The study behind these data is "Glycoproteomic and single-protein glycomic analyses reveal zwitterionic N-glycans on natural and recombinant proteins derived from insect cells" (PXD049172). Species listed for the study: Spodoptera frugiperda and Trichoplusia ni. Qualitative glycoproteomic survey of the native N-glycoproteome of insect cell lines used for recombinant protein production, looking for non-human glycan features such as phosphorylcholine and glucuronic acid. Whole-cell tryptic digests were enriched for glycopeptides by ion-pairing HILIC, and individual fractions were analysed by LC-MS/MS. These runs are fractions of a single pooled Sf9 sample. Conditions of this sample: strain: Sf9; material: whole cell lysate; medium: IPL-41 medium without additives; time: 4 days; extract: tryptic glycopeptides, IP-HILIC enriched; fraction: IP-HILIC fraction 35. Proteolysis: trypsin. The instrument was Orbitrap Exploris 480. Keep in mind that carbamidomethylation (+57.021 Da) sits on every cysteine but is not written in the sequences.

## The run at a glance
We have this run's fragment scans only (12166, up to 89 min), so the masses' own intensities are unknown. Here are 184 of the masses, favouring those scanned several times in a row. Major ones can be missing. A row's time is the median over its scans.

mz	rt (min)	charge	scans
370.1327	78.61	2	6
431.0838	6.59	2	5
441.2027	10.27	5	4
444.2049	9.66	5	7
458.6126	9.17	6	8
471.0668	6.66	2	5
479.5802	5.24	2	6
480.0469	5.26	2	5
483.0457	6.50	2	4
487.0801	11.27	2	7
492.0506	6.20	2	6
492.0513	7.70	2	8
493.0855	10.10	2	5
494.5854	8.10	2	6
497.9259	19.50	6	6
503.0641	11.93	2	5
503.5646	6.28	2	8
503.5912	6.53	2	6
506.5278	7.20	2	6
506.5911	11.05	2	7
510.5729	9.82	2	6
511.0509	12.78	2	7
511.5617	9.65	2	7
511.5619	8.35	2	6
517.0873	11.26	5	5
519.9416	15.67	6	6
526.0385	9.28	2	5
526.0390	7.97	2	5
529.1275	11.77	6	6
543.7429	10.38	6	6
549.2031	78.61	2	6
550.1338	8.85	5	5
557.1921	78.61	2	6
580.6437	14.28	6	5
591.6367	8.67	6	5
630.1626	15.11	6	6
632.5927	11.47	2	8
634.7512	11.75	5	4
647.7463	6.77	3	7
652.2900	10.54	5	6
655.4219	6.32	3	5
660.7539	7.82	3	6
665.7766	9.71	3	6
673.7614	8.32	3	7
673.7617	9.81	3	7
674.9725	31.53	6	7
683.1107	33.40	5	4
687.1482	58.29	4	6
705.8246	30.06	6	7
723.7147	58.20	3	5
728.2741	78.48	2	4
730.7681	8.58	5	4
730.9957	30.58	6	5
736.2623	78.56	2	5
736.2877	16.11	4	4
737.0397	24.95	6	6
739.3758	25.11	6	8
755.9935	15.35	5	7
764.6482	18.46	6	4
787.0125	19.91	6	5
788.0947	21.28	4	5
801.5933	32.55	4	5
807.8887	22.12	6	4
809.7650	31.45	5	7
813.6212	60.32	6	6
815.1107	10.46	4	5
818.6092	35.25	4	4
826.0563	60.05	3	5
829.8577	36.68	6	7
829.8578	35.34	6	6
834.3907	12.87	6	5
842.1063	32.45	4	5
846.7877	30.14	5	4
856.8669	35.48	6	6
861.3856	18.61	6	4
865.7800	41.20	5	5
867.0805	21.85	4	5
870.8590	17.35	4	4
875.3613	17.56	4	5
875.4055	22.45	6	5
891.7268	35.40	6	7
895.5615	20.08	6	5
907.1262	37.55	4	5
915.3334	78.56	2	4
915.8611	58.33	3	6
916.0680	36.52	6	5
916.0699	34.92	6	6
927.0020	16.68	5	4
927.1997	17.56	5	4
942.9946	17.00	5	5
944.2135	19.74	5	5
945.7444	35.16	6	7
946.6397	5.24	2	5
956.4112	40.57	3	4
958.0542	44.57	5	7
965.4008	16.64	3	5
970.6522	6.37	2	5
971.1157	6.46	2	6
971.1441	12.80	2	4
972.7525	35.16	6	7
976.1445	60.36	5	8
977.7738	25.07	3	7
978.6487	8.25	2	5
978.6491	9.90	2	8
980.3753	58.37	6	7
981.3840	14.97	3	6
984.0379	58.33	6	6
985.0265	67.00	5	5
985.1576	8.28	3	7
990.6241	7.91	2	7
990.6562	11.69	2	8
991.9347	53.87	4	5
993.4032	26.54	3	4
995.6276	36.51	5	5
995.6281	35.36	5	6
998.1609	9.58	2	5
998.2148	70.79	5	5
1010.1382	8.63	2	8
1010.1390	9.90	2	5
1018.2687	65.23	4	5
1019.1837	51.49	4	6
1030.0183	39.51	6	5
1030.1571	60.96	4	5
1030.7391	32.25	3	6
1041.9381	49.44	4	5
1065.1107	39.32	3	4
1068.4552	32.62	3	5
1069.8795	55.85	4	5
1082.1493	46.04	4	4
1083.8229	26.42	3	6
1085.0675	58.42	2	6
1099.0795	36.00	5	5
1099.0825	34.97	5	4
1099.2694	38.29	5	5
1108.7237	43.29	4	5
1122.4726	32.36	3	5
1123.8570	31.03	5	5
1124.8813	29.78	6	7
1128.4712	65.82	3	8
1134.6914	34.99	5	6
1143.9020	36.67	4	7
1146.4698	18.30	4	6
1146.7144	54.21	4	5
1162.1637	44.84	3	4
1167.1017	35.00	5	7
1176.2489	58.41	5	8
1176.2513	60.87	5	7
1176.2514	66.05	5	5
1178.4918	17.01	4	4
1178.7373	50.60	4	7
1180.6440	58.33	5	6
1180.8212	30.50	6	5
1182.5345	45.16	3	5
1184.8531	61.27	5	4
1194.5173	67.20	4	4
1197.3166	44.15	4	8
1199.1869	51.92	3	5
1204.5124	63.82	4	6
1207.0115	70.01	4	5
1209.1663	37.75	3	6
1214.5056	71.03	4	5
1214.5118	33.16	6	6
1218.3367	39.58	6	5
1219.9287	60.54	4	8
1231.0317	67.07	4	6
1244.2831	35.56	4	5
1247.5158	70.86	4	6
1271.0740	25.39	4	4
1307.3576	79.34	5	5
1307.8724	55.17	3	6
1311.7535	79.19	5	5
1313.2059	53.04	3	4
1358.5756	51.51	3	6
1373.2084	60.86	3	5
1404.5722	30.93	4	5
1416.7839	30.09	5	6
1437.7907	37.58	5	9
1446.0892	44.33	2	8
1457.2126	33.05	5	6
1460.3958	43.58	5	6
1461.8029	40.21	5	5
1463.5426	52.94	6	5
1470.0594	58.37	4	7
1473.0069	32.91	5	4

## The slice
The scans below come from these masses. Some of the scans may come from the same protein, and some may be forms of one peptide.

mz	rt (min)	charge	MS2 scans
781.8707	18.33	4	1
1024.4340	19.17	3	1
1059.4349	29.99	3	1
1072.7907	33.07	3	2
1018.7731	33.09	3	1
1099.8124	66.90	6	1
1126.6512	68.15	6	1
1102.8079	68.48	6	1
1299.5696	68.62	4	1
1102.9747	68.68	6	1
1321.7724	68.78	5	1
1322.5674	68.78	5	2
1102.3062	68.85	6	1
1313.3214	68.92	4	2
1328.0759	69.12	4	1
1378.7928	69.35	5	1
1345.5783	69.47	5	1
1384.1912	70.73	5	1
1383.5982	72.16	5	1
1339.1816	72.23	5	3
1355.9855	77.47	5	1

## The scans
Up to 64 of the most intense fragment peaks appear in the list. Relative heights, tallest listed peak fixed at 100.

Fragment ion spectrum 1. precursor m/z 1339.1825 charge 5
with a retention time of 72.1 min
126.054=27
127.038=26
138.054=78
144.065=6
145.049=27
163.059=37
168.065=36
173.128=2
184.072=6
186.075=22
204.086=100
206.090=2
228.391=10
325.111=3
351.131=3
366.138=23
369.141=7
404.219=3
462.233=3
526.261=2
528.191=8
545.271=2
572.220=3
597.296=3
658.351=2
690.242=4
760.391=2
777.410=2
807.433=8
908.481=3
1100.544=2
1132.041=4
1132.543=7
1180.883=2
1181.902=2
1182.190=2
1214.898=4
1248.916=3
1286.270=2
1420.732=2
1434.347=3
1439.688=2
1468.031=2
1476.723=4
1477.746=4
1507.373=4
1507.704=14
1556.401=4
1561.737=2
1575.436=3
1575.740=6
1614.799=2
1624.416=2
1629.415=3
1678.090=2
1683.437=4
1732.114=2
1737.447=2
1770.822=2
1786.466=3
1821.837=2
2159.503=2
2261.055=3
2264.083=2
Proposed sequence: no peptide assigned

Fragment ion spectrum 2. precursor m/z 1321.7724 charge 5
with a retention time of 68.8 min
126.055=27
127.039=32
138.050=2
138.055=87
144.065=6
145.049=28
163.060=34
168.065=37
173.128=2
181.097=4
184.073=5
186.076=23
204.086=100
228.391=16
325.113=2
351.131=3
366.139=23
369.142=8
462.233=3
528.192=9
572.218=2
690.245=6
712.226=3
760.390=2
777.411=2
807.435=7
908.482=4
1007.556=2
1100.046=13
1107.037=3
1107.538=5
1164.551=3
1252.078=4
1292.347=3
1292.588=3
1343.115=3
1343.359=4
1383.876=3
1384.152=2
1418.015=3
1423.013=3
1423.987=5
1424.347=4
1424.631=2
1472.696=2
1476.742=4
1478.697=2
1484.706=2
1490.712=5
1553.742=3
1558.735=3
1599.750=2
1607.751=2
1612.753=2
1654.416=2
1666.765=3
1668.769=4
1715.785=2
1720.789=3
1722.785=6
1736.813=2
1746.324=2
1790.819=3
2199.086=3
Proposed sequence: unidentified

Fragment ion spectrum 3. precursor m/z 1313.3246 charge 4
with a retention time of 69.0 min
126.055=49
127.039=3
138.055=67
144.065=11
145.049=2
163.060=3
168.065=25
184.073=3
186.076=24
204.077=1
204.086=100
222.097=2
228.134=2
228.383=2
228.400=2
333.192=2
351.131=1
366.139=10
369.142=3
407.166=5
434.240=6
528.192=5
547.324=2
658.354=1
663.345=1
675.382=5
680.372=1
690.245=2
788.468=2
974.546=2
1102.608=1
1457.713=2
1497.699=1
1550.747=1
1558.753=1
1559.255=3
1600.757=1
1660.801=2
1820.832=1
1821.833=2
Proposed sequence: unidentified

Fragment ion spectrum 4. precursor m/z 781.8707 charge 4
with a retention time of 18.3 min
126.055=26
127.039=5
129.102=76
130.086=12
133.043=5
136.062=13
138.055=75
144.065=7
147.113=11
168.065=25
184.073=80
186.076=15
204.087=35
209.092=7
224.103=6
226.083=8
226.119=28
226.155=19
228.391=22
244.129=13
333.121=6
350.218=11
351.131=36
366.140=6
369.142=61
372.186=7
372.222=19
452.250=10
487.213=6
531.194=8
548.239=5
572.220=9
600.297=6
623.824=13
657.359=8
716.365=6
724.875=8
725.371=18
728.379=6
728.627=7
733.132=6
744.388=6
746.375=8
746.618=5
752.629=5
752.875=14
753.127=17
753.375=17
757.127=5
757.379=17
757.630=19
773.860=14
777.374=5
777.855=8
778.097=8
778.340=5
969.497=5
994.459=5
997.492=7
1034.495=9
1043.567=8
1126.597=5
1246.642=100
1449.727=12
Proposed sequence: DKQDIAKTS[+79.9663]PSTPKPPEKPS[+79.9663]SSPSTPQK isolated at M+1
Chance of being right: 30%
Next best: DKQDIAKTS[+79.9663]PSTPKPPEKPSS[+79.9663]SPSTPQK isolated at M+1 (confidence 20%); DKQDIAKTSPST[+79.9663]PKPPEKPS[+79.9663]SSPSTPQK isolated at M+1 (confidence 5%); DKQDIAKTSPS[+79.9663]TPKPPEKPS[+79.9663]SSPSTPQK isolated at M+1 (confidence 5%)
Positional isomers that this scan does not fully resolve.
Annotated peaks, taking the likeliest candidate: 129.10 is y1-H2O, 130.09 is y1-NH3, 147.11 is y1, 226.12 is b2-H2O, 244.13 is b2, 372.19 is b3, 372.22 is y3, 487.21 is b4, 548.24 is y10^2, 600.30 is b5, 657.36 is y6, 724.88 is y14-H3PO4^2, 725.37 is y14-H3PO4^2 M+1, 744.39 is y7, 757.13 is precursor-H3PO4^4, 757.38 is precursor-H3PO4^4 M+1, 757.63 is precursor-H3PO4^4 M+2, 773.86 is y14^2, 969.50 is b9-H3PO4, 997.49 is y10-H3PO4

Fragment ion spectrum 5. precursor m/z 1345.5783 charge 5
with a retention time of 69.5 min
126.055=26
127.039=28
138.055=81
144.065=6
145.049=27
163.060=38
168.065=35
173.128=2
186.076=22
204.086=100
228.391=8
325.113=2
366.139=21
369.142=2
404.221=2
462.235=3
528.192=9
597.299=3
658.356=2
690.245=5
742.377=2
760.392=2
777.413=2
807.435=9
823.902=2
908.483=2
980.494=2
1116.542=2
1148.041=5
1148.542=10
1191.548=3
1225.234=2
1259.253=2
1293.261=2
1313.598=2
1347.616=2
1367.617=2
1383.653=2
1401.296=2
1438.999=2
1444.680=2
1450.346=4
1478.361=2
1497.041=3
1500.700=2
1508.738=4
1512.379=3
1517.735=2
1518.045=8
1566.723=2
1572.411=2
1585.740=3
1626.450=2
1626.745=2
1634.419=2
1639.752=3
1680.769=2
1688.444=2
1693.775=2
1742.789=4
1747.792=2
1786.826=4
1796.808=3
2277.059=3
Proposed sequence: unassigned

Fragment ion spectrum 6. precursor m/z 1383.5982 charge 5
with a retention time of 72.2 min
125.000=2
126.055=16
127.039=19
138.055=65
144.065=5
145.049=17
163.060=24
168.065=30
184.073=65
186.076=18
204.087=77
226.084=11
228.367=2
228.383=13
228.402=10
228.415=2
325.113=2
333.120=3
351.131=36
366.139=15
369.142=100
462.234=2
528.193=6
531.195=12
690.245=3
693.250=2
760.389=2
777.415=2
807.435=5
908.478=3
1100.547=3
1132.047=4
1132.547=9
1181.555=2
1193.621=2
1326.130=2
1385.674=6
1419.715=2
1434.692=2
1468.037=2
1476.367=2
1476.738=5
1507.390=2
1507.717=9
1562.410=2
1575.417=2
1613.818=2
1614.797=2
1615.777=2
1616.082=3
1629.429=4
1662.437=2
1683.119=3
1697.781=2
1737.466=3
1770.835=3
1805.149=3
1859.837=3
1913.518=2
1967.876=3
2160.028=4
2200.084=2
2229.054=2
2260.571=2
Proposed sequence: unidentified

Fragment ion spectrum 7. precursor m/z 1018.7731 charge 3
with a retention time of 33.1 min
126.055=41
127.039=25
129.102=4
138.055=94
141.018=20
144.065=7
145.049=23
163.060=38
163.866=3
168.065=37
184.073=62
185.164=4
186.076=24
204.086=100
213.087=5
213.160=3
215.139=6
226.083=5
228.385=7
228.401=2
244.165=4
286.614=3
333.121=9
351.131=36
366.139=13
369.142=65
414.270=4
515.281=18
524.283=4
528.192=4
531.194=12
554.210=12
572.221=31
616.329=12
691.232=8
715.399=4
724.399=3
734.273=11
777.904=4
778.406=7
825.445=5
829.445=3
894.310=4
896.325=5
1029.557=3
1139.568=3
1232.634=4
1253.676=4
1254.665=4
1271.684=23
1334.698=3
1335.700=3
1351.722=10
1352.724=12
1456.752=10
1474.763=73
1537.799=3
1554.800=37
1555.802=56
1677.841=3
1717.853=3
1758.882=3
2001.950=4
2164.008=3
Proposed sequence: LVEN[+1702.5813]ATSLSYVR
Chance of being right: 90%
Annotated peaks: 138.06 is HexNAc fragment, 144.07 is HexNAc fragment, 168.07 is HexNAc-2H2O, 185.16 is a2, 186.08 is HexNAc-H2O, 204.09 is HexNAc, 213.16 is b2, 366.14 is HexHexNAc, 524.28 is y4, 528.19 is Hex2HexNAc, 724.40 is y6, 777.90 is Y1^2, 778.41 is Y1^2 M+1, 825.45 is y7, 1139.57 is y10, 1351.72 is Y0, 1352.72 is Y0 M+1, 1554.80 is Y1, 1555.80 is Y1 M+1

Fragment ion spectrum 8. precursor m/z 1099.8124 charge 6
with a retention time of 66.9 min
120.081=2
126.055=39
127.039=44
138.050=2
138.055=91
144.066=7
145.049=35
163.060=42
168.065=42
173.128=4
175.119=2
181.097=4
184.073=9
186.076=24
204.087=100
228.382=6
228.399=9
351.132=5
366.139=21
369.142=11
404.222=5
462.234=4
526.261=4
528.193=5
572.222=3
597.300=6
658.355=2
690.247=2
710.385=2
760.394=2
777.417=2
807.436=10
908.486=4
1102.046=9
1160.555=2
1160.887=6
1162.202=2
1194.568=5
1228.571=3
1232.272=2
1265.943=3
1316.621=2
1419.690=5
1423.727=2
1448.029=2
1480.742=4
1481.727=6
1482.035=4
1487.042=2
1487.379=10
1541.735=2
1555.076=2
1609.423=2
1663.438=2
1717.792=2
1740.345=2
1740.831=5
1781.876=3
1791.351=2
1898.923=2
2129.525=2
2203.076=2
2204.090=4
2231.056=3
Proposed sequence: no reliable match

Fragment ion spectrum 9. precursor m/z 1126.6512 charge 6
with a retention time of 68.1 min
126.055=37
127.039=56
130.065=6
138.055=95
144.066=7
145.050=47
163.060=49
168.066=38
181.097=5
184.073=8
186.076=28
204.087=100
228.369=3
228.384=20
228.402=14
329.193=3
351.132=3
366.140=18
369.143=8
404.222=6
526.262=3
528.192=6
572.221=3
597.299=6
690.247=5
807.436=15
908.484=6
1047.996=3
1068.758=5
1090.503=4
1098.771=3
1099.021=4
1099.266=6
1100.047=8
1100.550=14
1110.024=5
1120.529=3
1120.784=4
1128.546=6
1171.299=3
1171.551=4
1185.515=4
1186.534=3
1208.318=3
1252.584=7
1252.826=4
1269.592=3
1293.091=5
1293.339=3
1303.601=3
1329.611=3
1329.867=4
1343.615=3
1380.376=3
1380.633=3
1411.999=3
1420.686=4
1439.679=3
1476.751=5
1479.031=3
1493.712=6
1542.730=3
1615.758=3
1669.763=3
Proposed sequence: no confident match

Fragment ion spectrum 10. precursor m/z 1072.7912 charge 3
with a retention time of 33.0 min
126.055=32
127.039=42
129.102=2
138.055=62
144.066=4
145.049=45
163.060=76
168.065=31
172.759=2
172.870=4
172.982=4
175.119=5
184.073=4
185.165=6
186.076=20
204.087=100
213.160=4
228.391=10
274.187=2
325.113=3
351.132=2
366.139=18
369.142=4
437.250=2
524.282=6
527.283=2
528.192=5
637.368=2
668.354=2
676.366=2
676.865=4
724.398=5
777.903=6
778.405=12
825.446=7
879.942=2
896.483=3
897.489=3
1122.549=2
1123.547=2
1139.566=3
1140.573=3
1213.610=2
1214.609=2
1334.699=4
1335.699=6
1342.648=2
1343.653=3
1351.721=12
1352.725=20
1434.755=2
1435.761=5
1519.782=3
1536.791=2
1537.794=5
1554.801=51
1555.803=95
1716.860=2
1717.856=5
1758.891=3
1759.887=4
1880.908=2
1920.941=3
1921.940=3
Proposed sequence: LVEN[+1864.6342]ATSLSYVR
Chance of being right: 90%
Annotated peaks: 138.06 is HexNAc fragment, 144.07 is HexNAc fragment, 168.07 is HexNAc-2H2O, 175.12 is y1, 185.17 is a2, 186.08 is HexNAc-H2O, 204.09 is HexNAc, 213.16 is b2, 274.19 is y2, 366.14 is HexHexNAc, 437.25 is y3, 524.28 is y4, 527.28 is b5, 528.19 is Hex2HexNAc, 637.37 is y5, 676.37 is Y0^2, 676.87 is Y0^2 M+1, 724.40 is y6, 777.90 is Y1^2, 825.45 is y7, 896.48 is y8, 897.49 is y8 M+1, 1122.55 is y10-NH3, 1123.55 is y10-NH3 M+1, 1139.57 is y10, 1140.57 is y10 M+1, 1351.72 is Y0, 1352.73 is Y0 M+1, 1554.80 is Y1, 1555.80 is Y1 M+1

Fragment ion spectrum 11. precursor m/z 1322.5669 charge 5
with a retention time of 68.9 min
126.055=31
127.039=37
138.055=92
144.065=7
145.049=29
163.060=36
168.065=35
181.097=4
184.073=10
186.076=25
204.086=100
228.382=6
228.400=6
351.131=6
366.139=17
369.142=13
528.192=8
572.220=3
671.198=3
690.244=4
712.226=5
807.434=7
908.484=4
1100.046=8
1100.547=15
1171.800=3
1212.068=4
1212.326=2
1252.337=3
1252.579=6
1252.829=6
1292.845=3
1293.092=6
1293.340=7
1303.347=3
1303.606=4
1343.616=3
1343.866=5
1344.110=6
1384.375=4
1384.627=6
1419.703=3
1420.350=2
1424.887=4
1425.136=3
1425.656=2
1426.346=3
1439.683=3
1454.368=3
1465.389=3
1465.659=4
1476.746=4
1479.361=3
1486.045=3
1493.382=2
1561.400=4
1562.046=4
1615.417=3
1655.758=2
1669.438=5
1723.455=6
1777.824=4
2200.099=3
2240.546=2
Proposed sequence: no confident match

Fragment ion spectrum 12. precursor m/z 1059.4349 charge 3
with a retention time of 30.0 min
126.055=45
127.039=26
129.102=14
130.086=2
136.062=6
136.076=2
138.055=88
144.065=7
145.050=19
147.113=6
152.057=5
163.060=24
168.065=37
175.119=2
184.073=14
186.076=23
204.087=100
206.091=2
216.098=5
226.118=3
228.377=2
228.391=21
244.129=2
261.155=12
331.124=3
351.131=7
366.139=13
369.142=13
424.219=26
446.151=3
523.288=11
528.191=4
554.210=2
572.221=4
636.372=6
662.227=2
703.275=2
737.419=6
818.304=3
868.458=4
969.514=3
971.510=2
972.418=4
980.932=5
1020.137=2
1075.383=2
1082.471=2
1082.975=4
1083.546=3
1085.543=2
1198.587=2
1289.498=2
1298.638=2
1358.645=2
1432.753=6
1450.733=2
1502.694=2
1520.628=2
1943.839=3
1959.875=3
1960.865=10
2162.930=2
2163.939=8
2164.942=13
Proposed sequence: TNDDSETN[+1216.4229]NTMTLVYNK
Chance of being right: 90%
Annotated peaks: 129.10 is y1-H2O, 130.09 is y1-NH3, 136.08 is Imm-Y, 138.06 is HexNAc fragment, 144.07 is HexNAc fragment, 147.11 is y1, 168.07 is HexNAc-2H2O, 186.08 is HexNAc-H2O, 204.09 is HexNAc, 216.10 is b2, 244.13 is y2-NH3, 261.16 is y2, 331.12 is b3, 366.14 is HexHexNAc, 424.22 is y3, 446.15 is b4, 523.29 is y4, 528.19 is Hex2HexNAc, 636.37 is y5, 662.23 is b6, 737.42 is y6, 868.46 is y7, 969.51 is y8, 1075.38 is b10-NH3, 1083.55 is y9, 1298.64 is y11, 1959.88 is Y0, 2162.93 is Y1

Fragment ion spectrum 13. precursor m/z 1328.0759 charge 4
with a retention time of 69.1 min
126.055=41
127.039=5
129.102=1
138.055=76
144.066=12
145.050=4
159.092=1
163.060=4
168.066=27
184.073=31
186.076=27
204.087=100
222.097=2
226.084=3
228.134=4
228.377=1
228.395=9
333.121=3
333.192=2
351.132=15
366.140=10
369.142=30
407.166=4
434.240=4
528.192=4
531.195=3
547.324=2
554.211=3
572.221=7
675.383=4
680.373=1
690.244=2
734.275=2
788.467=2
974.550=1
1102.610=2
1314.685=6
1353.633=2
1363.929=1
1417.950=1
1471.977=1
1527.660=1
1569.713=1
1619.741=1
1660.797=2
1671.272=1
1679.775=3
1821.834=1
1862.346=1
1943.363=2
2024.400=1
Proposed sequence: none found

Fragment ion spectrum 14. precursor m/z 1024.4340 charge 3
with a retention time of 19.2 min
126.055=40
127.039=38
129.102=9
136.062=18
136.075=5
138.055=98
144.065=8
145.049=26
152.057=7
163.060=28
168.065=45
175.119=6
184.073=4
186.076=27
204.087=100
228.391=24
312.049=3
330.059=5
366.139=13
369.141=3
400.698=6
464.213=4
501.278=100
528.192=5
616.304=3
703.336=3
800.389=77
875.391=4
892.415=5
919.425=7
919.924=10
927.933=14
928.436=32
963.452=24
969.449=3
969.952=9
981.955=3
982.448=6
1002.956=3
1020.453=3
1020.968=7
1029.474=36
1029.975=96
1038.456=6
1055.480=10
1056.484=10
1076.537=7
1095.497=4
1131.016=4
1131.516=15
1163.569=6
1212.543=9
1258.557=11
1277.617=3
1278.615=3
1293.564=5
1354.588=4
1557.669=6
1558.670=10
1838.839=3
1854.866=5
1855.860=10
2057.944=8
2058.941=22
Proposed sequence: YGKDN[+1216.4229]NSLYPSDPQTR
Chance of being right: 90%
Annotated peaks: 136.08 is Imm-Y, 138.06 is HexNAc fragment, 144.07 is HexNAc fragment, 168.07 is HexNAc-2H2O, 175.12 is y1, 186.08 is HexNAc-H2O, 204.09 is HexNAc, 366.14 is HexHexNAc, 400.70 is y7^2, 464.21 is b4, 501.28 is y4, 528.19 is Hex2HexNAc, 616.30 is y5, 703.34 is y6, 800.39 is y7, 875.39 is b8-NH3, 892.42 is b8, 927.93 is Y0^2, 963.45 is y8, 1029.47 is Y1^2, 1038.46 is b9-NH3, 1055.48 is b9, 1056.48 is b9 M+1, 1076.54 is y9, 1131.02 is Y2^2, 1163.57 is y10, 1277.62 is y11, 1278.62 is y11 M+1, 1354.59 is b12, 1854.87 is Y0, 1855.86 is Y0 M+1, 2057.94 is Y1

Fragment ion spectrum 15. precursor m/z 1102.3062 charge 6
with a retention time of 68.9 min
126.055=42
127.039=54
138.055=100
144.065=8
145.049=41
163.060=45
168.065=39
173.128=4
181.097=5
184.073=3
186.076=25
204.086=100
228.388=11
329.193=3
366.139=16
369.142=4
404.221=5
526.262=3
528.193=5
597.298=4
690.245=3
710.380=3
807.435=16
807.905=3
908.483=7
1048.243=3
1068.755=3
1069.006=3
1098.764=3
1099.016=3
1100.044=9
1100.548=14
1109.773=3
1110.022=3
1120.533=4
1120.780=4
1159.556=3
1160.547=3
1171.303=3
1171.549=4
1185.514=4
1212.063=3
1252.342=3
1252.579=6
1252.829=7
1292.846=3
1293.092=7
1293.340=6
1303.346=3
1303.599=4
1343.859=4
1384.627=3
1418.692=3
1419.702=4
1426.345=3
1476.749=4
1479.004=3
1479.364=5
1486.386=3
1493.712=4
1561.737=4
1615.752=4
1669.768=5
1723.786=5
Proposed sequence: none found

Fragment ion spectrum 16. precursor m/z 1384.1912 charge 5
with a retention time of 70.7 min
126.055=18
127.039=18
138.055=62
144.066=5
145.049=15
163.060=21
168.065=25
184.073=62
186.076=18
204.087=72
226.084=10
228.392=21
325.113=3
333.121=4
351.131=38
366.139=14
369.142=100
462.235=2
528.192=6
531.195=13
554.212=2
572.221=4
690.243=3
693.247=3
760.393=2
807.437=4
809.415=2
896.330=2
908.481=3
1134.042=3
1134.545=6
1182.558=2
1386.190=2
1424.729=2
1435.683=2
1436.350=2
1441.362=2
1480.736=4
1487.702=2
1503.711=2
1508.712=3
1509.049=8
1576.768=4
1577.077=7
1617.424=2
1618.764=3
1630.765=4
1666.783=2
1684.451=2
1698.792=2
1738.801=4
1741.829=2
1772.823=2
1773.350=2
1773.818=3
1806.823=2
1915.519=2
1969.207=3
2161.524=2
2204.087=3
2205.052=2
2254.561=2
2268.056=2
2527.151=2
Proposed sequence: not identified

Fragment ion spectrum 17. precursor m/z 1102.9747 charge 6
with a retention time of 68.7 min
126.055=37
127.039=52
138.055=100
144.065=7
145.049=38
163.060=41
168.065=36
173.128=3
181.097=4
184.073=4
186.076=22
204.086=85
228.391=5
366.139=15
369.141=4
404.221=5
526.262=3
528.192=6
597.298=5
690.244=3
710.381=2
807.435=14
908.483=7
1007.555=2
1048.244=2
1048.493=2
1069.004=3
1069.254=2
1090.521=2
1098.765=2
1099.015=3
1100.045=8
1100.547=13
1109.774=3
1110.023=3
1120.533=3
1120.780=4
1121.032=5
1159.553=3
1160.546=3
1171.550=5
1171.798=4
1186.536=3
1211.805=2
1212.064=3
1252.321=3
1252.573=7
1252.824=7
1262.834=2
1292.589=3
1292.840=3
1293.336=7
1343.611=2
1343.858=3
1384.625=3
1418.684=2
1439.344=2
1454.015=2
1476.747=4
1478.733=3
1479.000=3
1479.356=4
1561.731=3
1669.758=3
Proposed sequence: unidentified

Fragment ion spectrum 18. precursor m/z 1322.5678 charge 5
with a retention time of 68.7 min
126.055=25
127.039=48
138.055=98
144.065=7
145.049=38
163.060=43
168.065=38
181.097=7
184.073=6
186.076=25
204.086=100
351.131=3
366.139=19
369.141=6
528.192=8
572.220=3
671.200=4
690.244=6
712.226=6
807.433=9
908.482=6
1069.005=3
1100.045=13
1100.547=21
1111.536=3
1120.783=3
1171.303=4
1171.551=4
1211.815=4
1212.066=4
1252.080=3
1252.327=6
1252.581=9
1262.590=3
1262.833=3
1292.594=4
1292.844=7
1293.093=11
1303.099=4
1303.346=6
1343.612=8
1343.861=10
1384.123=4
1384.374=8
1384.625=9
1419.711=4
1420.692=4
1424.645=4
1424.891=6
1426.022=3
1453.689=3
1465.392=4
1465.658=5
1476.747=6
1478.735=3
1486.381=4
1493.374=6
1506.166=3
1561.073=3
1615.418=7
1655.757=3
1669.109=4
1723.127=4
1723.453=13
Proposed sequence: unknown

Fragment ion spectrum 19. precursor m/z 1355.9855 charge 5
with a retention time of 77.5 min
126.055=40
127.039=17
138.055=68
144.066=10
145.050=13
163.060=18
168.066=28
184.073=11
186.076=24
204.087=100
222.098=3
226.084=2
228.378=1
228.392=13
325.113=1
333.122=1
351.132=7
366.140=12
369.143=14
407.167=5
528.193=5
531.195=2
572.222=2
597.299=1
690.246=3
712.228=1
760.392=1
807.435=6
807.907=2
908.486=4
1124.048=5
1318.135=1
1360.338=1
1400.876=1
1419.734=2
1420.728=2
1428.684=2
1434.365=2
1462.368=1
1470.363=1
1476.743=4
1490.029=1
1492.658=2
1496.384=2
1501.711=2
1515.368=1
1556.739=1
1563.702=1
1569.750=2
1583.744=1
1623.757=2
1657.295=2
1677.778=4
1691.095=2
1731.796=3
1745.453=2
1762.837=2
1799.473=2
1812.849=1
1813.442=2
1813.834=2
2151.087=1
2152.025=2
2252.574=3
Proposed sequence: not identified

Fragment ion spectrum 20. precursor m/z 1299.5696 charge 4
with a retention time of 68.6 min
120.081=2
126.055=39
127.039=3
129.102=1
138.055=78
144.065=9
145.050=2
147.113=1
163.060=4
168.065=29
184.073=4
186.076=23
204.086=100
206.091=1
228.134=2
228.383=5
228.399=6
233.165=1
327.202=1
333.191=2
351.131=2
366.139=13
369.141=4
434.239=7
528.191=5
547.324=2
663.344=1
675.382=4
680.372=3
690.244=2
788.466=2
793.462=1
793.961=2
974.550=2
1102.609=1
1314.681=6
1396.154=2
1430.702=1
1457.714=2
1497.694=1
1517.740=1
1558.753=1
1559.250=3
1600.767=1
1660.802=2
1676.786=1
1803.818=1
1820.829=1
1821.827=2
Proposed sequence: unassigned

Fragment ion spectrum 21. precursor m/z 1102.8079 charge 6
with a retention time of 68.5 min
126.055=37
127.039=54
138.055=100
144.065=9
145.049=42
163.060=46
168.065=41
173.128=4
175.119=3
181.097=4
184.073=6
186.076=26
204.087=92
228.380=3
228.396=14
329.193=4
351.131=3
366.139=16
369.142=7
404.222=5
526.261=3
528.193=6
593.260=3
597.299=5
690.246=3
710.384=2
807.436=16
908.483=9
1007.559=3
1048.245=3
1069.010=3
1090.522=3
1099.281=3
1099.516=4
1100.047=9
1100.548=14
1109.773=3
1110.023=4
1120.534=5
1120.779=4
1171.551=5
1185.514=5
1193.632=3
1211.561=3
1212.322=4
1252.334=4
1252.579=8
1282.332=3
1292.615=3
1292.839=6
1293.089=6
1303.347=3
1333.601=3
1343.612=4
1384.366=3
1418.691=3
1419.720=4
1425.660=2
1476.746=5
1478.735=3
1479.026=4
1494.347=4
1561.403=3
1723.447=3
Proposed sequence: no reliable match

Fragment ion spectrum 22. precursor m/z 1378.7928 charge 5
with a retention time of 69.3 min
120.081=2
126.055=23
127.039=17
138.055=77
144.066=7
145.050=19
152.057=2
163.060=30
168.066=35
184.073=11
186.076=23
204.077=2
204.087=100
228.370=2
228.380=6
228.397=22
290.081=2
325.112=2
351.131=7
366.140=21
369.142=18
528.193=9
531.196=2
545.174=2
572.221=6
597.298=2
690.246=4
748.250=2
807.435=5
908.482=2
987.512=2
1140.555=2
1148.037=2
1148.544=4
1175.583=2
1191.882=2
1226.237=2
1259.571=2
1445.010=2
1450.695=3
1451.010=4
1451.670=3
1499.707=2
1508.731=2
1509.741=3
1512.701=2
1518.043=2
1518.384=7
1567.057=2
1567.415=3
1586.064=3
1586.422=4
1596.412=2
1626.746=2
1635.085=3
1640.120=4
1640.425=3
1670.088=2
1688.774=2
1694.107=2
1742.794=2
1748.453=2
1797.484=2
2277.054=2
Proposed sequence: unknown

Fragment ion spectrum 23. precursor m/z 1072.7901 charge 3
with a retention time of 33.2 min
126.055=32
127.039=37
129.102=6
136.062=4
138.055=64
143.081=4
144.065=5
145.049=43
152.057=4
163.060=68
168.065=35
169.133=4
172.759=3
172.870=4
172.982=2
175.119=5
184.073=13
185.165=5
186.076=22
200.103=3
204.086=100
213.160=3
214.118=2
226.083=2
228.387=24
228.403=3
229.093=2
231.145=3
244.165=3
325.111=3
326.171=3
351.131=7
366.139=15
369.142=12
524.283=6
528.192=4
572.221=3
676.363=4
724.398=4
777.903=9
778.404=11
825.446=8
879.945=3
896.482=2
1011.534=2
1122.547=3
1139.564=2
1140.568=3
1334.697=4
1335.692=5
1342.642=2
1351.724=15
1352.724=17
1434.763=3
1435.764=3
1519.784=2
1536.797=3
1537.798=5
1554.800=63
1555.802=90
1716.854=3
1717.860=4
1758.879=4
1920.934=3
Proposed sequence: LVEN[+1864.6342]ATSLSYVR
Chance of being right: 90%
Annotated peaks: 138.06 is HexNAc fragment, 144.07 is HexNAc fragment, 168.07 is HexNAc-2H2O, 175.12 is y1, 185.17 is a2, 186.08 is HexNAc-H2O, 204.09 is HexNAc, 213.16 is b2, 366.14 is HexHexNAc, 524.28 is y4, 528.19 is Hex2HexNAc, 676.36 is Y0^2, 724.40 is y6, 777.90 is Y1^2, 778.40 is Y1^2 M+1, 825.45 is y7, 896.48 is y8, 1122.55 is y10-NH3, 1139.56 is y10, 1140.57 is y10 M+1, 1351.72 is Y0, 1352.72 is Y0 M+1, 1554.80 is Y1, 1555.80 is Y1 M+1

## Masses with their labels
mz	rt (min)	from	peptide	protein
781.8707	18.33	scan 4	DKQDIAKTS[+79.9663]PSTPKPPEKPS[+79.9663]SSPSTPQK isolated at M+1 (only a guess)	Protein piccolo isoform X1 (A0A9R0ECE3), if the peptide is right
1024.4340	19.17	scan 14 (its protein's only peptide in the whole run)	YGKDN[+1216.4229]NSLYPSDPQTR	Glutathione S-transferase 1 (A0A2H1WG82) (rests on one peptide)
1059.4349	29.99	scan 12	TNDDSETN[+1216.4229]NTMTLVYNK	Lysosome-associated membrane glycoprotein 5 (A0A9R0DA81)
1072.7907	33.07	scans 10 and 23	LVEN[+1864.6342]ATSLSYVR	Lysosome-associated membrane glycoprotein 5 (A0A9R0DA81)
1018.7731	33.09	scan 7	LVEN[+1702.5813]ATSLSYVR	Lysosome-associated membrane glycoprotein 5 (A0A9R0DA81)
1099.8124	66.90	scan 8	not assigned	-
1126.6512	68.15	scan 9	not assigned	-
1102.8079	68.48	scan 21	not assigned	-
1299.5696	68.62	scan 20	not assigned	-
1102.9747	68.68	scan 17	not assigned	-
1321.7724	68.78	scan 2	not assigned	-
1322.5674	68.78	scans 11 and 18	not assigned	-
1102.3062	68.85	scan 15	not assigned	-
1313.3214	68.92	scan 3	not assigned	-
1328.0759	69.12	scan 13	not assigned	-
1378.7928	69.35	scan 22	not assigned	-
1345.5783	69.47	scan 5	not assigned	-
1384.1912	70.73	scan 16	not assigned	-
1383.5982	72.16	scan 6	not assigned	-
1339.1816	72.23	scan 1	not assigned	-
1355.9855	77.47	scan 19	not assigned	-

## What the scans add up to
- Scans 7, 10, 12 and 23: 2 peptides of Lysosome-associated membrane glycoprotein 5 (LOC118273223, A0A9R0DA81). These scans cover residues 150-161 and 188-204 of its 337 residues.